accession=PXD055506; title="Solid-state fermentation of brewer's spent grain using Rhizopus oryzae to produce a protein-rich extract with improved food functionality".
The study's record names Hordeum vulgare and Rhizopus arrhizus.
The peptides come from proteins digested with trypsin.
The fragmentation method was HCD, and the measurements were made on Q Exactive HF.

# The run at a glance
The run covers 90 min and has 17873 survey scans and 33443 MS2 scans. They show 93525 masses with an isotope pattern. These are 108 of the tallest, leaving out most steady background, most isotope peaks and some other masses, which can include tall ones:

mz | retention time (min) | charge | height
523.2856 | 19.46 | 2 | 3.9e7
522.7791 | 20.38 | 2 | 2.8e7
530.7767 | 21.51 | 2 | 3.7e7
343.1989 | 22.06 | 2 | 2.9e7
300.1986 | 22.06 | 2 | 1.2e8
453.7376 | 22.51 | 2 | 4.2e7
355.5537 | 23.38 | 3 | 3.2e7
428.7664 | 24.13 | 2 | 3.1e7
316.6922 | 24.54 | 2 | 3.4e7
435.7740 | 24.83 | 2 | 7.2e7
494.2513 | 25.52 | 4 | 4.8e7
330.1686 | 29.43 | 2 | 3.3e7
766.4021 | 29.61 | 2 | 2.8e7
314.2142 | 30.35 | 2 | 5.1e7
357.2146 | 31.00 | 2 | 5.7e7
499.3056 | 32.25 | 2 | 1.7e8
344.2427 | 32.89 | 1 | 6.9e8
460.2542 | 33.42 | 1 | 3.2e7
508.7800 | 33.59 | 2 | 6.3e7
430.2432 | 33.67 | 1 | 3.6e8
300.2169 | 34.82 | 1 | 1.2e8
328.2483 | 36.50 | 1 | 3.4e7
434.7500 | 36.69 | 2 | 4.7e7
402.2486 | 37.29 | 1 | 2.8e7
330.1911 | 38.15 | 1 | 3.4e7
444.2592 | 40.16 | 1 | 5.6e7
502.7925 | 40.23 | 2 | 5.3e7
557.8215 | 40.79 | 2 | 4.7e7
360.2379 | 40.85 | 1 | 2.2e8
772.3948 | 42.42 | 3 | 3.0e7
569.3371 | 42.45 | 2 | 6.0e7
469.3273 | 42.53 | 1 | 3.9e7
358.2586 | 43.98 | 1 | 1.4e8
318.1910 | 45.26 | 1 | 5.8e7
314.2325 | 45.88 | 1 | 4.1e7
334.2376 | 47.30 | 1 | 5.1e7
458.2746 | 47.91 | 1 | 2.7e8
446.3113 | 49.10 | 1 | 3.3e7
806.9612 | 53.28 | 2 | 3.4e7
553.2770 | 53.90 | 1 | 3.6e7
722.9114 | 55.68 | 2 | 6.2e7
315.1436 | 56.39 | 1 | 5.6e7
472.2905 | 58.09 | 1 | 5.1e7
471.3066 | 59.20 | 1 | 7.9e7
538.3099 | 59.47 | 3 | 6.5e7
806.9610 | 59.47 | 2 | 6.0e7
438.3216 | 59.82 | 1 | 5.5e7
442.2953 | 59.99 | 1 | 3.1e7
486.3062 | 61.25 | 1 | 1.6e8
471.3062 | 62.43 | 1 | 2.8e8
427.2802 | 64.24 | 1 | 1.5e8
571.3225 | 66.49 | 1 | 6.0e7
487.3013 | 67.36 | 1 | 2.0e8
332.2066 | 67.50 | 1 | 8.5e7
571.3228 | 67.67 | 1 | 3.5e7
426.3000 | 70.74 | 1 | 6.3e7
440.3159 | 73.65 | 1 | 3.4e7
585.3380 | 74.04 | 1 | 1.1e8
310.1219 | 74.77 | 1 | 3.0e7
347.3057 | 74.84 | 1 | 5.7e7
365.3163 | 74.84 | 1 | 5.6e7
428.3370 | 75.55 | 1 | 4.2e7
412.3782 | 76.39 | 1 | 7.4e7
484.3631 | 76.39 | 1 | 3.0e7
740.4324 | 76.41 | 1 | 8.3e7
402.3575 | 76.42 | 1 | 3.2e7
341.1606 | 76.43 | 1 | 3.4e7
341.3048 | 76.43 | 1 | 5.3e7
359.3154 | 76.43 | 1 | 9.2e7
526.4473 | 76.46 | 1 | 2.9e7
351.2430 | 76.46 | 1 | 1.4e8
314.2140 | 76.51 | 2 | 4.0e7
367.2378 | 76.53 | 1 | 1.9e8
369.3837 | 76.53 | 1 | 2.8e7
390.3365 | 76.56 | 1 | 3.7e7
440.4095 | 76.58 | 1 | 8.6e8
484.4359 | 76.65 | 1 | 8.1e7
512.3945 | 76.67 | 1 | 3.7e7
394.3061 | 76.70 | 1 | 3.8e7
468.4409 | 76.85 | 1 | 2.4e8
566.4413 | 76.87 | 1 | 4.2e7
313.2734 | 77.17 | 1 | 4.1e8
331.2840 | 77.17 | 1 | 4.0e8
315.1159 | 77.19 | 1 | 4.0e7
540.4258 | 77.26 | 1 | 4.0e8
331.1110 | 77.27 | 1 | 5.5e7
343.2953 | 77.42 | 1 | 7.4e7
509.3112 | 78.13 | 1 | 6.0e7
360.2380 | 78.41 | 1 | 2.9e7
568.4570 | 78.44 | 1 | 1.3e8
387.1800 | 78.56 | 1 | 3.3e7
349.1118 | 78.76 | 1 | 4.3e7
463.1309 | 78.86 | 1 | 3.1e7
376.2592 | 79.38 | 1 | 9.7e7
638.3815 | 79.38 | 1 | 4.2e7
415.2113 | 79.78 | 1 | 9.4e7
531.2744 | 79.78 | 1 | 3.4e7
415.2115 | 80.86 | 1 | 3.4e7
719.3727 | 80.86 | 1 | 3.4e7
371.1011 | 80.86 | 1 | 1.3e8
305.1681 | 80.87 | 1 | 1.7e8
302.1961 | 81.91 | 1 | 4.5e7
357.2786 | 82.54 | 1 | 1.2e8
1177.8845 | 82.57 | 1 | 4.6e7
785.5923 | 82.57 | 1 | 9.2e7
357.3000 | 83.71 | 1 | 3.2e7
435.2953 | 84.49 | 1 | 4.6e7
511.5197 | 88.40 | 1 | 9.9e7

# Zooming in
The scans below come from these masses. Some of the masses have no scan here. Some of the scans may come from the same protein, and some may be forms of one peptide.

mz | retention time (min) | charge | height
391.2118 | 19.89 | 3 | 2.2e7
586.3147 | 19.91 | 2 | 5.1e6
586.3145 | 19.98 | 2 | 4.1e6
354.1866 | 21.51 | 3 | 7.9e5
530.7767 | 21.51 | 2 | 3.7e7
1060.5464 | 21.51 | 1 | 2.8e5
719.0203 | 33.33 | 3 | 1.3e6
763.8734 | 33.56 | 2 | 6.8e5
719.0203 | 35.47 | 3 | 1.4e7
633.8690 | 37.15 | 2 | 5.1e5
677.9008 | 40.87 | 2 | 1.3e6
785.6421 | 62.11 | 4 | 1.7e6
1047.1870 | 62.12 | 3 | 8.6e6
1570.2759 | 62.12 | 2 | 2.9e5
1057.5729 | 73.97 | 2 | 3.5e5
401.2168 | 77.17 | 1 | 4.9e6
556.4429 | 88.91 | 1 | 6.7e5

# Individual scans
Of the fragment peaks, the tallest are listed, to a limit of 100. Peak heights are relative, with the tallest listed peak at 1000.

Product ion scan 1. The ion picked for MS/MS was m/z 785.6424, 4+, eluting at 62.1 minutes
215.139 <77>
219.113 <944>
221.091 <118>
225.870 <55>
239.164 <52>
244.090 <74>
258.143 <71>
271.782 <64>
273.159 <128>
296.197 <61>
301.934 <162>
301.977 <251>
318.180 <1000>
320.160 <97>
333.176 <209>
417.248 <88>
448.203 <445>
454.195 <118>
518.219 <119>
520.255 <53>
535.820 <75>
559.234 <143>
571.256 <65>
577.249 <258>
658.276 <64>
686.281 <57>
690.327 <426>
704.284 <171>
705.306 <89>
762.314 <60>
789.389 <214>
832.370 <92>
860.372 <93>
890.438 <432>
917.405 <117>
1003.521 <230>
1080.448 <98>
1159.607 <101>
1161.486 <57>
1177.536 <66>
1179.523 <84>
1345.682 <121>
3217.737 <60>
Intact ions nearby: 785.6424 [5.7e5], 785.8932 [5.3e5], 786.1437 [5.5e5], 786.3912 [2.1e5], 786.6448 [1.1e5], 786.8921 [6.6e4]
Proposed peptide: AFVVPGFTDADGVGYVAQGEGVLTVIEN[+0.9840]GEK
Certainty: fairly confident
Also possible: none
Peak annotations:
| m/z | ion |
|---|---|
| 215.139 | internal LT |
| 219.113 | b2 |
| 221.091 | internal GY |
| 244.090 | internal ADG |
| 258.143 | y2-H2O |
| 296.197 | internal VVP |
| 318.180 | b3 |
| 320.160 | internal VGY |
| 333.176 | y3 |
| 417.248 | b4 |
| 448.203 | y4 |
| 518.219 | internal PGFTD |
| 559.234 | y5-H2O |
| 577.249 | y5 |
| 690.327 | y6 |
| 789.389 | y7 |
| 890.438 | y8 |
| 1003.521 | y9 |
| 1159.607 | y11 |
| 1177.536 | b12 |
| 1345.682 | y13 |

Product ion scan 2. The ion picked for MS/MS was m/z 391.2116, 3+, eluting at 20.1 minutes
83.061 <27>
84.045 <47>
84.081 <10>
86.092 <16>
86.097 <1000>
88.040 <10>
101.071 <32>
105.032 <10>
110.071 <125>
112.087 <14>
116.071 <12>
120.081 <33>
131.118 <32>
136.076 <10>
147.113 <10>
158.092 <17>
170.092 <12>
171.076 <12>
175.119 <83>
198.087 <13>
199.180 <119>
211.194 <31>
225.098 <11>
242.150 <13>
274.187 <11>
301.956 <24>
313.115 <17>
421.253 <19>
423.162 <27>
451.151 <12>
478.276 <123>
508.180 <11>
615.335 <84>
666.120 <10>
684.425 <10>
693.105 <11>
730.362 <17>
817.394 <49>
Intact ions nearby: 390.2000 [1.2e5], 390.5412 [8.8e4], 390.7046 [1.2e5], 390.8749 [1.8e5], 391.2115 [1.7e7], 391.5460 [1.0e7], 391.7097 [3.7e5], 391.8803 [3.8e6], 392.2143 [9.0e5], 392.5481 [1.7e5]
Proposed peptide: IIQSDHGFVR
Certainty: confident
Also possible: none
Peak annotations:
| m/z | ion |
|---|---|
| 84.045 | Imm-Q-NH3 |
| 86.097 | Imm-L/I |
| 88.040 | Imm-D |
| 101.071 | Imm-Q |
| 110.071 | Imm-H |
| 112.087 | Imm-R-NH3 |
| 120.081 | Imm-F |
| 158.092 | y1-NH3 |
| 175.119 | y1 |
| 199.180 | a2 |
| 242.150 | internal IQ |
| 274.187 | y2 |
| 421.253 | y3 |
| 478.276 | y4 |
| 615.335 | y5 |
| 730.362 | y6 |
| 817.394 | y7 |

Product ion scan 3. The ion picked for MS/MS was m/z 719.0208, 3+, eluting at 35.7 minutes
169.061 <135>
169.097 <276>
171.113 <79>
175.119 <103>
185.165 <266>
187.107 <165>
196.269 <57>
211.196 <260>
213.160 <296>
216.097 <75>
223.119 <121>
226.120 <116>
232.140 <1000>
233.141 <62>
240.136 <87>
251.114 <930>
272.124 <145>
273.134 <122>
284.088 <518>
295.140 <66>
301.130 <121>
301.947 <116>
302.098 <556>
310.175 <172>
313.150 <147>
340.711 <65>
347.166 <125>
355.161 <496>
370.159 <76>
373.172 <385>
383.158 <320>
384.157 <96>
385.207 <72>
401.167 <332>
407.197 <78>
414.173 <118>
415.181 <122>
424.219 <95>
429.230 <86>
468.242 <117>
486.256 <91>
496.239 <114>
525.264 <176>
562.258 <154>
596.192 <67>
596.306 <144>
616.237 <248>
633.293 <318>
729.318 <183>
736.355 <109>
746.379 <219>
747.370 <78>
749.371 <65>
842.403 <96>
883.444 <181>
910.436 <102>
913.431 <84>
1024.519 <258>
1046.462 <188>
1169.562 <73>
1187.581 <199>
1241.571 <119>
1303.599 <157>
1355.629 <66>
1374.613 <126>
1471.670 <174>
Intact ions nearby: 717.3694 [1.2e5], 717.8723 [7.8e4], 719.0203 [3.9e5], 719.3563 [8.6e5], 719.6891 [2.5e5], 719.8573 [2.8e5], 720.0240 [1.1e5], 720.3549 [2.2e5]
Proposed peptide: EGDVIVAPAGSIM[+31.9898]HLANTDGR
Certainty: fairly confident
Also possible: none
Peak annotations:
| m/z | ion |
|---|---|
| 169.061 | b2-H2O |
| 175.119 | y1 |
| 216.097 | y4-NH3(2+) |
| 226.120 | internal PAG |
| 232.140 | y2 |
| 233.141 | y2 M+1 |
| 240.136 | internal APA |
| 272.124 | internal GDV |
| 284.088 | b3-H2O |
| 302.098 | b3 |
| 313.150 | internal PAGS |
| 347.166 | y3 |
| 373.172 | a4 |
| 383.158 | b4-H2O |
| 385.207 | internal GDVI |
| 401.167 | b4 |
| 496.239 | b5-H2O |
| 562.258 | y5 |
| 633.293 | y6 |
| 736.355 | y14(2+) |
| 746.379 | y7 |
| 883.444 | y8 |
| 1046.462 | y9 |
| 1303.599 | y12 |

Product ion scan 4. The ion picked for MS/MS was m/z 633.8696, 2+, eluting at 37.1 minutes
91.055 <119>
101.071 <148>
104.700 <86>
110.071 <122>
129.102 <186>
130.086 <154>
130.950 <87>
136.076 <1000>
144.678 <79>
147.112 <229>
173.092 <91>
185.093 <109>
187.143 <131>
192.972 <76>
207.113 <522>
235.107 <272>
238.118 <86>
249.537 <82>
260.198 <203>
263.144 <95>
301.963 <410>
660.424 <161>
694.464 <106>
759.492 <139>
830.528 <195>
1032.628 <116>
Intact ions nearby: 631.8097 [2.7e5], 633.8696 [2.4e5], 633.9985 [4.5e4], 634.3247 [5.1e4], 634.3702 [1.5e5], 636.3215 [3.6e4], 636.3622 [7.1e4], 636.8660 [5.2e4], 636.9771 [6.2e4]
Proposed peptide: YATTAVTSLVLK
Certainty: confident
Also possible: none
Peak annotations:
| m/z | ion |
|---|---|
| 129.102 | y1-H2O |
| 130.086 | y1-NH3 |
| 136.076 | Imm-Y |
| 147.112 | y1 |
| 173.092 | internal AT |
| 207.113 | a2 |
| 235.107 | b2 |
| 260.198 | y2 |
| 660.424 | y6 |
| 759.492 | y7 |
| 830.528 | y8 |
| 1032.628 | y10 |

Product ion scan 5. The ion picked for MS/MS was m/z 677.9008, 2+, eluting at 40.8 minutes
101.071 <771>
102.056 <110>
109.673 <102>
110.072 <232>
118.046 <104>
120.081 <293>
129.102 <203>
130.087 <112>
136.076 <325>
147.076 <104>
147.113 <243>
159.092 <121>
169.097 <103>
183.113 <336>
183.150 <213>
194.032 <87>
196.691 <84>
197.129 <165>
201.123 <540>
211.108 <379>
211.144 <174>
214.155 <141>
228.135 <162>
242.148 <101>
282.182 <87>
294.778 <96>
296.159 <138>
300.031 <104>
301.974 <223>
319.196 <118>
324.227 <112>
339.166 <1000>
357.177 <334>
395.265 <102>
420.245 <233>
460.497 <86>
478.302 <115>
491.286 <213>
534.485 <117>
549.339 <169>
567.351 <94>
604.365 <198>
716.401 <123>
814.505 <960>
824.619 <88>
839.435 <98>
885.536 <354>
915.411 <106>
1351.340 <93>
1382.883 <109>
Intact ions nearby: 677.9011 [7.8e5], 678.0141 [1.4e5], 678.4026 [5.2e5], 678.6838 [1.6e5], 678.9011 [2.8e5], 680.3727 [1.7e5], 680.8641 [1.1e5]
Proposed peptide: EVQLAPILATATK
Certainty: confident
Also possible: none
Peak annotations:
| m/z | ion |
|---|---|
| 101.071 | Imm-Q |
| 102.056 | a1 |
| 129.102 | y1-H2O |
| 130.087 | y1-NH3 |
| 147.113 | y1 |
| 169.097 | internal AP |
| 183.150 | internal PI-CO |
| 201.123 | a2 |
| 211.108 | b2-H2O |
| 211.144 | internal PI |
| 214.155 | internal QL-CO |
| 228.135 | internal VQ |
| 242.148 | internal QL |
| 282.182 | internal LAP |
| 319.196 | y3 |
| 324.227 | internal PIL |
| 339.166 | b3-H2O |
| 357.177 | b3 |
| 395.265 | internal LAPI |
| 420.245 | y4 |
| 491.286 | y5 |
| 567.351 | internal PILATA |
| 604.365 | y6 |
| 814.505 | y8 |
| 885.536 | y9 |

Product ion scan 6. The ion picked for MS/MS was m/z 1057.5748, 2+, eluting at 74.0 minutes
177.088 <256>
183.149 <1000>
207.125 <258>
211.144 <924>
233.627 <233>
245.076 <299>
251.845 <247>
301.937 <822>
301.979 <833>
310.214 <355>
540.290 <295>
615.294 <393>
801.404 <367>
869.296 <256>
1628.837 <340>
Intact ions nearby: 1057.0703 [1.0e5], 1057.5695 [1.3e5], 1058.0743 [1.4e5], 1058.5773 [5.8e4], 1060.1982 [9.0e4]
Proposed peptide: EDLTGVVLFVGHVFNPLVSA isolated at M+1
Certainty: tentative
Also possible: none
Peak annotations:
| m/z | ion |
|---|---|
| 177.088 | y2 |
| 245.076 | b2 |
| 615.294 | b6 |

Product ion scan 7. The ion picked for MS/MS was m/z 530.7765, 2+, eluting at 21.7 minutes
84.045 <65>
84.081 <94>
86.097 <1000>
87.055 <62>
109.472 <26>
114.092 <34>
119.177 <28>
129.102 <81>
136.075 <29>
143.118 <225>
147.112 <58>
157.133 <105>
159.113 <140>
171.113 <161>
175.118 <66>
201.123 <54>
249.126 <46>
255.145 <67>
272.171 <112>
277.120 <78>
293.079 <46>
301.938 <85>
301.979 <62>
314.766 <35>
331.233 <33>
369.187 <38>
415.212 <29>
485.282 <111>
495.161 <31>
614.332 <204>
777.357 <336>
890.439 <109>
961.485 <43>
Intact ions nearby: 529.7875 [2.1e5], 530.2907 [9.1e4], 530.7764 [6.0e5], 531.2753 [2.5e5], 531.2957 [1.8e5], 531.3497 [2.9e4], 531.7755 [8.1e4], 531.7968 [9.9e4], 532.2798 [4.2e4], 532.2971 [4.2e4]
Proposed peptide: VAIM[+31.9898]EVNPR
Certainty: fairly confident
Also possible: none
Peak annotations:
| m/z | ion |
|---|---|
| 84.045 | Imm-E-H2O |
| 86.097 | Imm-L/I |
| 87.055 | Imm-N |
| 143.118 | a2 |
| 171.113 | b2 |
| 175.118 | y1 |
| 249.126 | internal IM[+31.9898]-CO |
| 255.145 | y2-NH3 |
| 272.171 | y2 |
| 277.120 | internal IM[+31.9898] |
| 293.079 | internal M[+31.9898]E |
| 369.187 | y3-NH3 |
| 485.282 | y4 |
| 614.332 | y5 |
| 777.357 | y6 |
| 890.439 | y7 |
| 961.485 | y8 |

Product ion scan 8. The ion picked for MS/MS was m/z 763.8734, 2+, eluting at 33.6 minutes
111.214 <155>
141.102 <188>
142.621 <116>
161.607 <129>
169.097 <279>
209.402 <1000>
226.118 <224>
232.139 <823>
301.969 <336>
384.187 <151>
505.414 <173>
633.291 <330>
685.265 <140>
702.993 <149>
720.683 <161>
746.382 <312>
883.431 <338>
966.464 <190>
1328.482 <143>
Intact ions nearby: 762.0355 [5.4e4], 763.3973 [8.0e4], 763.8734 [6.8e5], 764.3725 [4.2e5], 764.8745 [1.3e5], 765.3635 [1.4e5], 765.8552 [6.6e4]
Against scan 3, this peptide measures about 628.31 Da lighter. Shared peaks include scan 3's y2, y6, y7 and y8.
Proposed peptide: APAGSIM[+15.9949]HLANTDGR
Certainty: fairly confident
Also possible: none
Peak annotations:
| m/z | ion |
|---|---|
| 141.102 | a2 |
| 169.097 | b2 |
| 226.118 | internal PAG |
| 232.139 | y2 |
| 384.187 | b5 |
| 633.291 | y6 |
| 746.382 | y7 |
| 883.431 | y8 |

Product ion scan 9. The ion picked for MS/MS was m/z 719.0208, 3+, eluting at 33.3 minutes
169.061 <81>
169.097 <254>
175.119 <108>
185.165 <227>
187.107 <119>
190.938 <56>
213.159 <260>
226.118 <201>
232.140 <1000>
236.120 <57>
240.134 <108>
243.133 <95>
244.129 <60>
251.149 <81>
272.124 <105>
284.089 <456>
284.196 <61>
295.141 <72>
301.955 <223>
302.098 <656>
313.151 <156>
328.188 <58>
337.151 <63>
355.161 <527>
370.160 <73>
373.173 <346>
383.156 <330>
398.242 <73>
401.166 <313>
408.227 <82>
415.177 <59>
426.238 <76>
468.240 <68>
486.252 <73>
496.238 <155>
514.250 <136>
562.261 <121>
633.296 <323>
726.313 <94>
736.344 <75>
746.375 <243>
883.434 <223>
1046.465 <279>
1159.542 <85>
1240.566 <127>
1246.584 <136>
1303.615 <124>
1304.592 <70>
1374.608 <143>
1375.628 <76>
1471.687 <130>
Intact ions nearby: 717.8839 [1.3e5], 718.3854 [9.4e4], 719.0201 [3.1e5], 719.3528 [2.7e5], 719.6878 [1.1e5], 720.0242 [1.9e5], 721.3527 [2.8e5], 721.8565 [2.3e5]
Same precursor as scan 3, but 2 min earlier. Recurring here: scan 3's y2, y5, y6, y7, y8, y9, y12 and y14(2+).
Proposed peptide: EGDVIVAPAGSIM[+31.9898]HLANTDGR
Certainty: fairly confident
Also possible: none
Peak annotations:
| m/z | ion |
|---|---|
| 169.061 | b2-H2O |
| 169.097 | internal AP |
| 175.119 | y1 |
| 185.165 | internal VI-CO |
| 213.159 | internal VI |
| 226.118 | internal PAG |
| 232.140 | y2 |
| 240.134 | internal APA |
| 251.149 | internal HL |
| 272.124 | internal GDV |
| 284.089 | b3-H2O |
| 284.196 | internal IVA |
| 302.098 | b3 |
| 313.151 | internal PAGS |
| 328.188 | internal DVI |
| 373.173 | a4 |
| 383.156 | b4-H2O |
| 401.166 | b4 |
| 426.238 | internal PAGSI |
| 486.252 | a5 |
| 496.238 | b5-H2O |
| 514.250 | b5 |
| 562.261 | y5 |
| 633.296 | y6 |
| 736.344 | y14(2+) |
| 746.375 | y7 |
| 883.434 | y8 |
| 1046.465 | y9 |
| 1159.542 | y10 |
| 1246.584 | y11 |
| 1303.615 | y12 |
| 1471.687 | y14 |

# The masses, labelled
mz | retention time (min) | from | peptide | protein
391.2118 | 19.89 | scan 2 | IIQSDHGFVR | Cupin type-1 domain-containing protein (A0A8I6X8S0)
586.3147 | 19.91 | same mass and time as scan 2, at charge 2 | IIQSDHGFVR | Cupin type-1 domain-containing protein (A0A8I6X8S0)
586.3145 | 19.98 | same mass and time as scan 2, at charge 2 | IIQSDHGFVR | Cupin type-1 domain-containing protein (A0A8I6X8S0)
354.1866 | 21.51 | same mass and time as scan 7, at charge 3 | VAIM[+31.9898]EVNPR | Cupin type-1 domain-containing protein (A0A8I6X8S0)
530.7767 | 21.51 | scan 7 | VAIM[+31.9898]EVNPR | Cupin type-1 domain-containing protein (A0A8I6X8S0)
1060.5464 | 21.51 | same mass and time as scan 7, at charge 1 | VAIM[+31.9898]EVNPR | Cupin type-1 domain-containing protein (A0A8I6X8S0)
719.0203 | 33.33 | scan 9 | EGDVIVAPAGSIM[+31.9898]HLANTDGR | Cupin type-1 domain-containing protein (A0A8I6X8S0)
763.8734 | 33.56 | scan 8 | APAGSIM[+15.9949]HLANTDGR | Cupin type-1 domain-containing protein (A0A8I6X8S0)
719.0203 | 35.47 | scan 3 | EGDVIVAPAGSIM[+31.9898]HLANTDGR | Cupin type-1 domain-containing protein (A0A8I6X8S0)
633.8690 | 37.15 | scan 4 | YATTAVTSLVLK | aspartyl aminopeptidase (A0A9P7BQU3)
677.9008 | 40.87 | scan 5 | EVQLAPILATATK | aspartyl aminopeptidase (A0A9P7BQU3)
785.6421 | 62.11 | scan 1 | AFVVPGFTDADGVGYVAQGEGVLTVIEN[+0.9840]GEK | Cupin type-1 domain-containing protein (A0A8I6X8S0)
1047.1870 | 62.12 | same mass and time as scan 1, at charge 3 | AFVVPGFTDADGVGYVAQGEGVLTVIEN[+0.9840]GEK | Cupin type-1 domain-containing protein (A0A8I6X8S0)
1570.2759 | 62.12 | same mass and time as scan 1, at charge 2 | AFVVPGFTDADGVGYVAQGEGVLTVIEN[+0.9840]GEK | Cupin type-1 domain-containing protein (A0A8I6X8S0)
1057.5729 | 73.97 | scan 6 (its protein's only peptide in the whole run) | EDLTGVVLFVGHVFNPLVSA isolated at M+1 (uncertain) | Predicted protein (F2DHX6), if the peptide is right (rests on one peptide)
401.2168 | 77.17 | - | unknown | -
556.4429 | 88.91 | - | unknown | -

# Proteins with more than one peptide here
- Scans 1, 2, 3, 7, 8 and 9: 5 peptides of Cupin type-1 domain-containing protein (LOC123446973, A0A8I6X8S0, Hordeum vulgare). These scans cover residues 193-202, 222-261 and 268-288 of its 637 residues.
- Scans 4 and 5: 2 peptides of aspartyl aminopeptidase (G6F64_007844, A0A9P7BQU3, Rhizopus oryzae). These scans cover residues 175-187 and 372-383 of its 466 residues.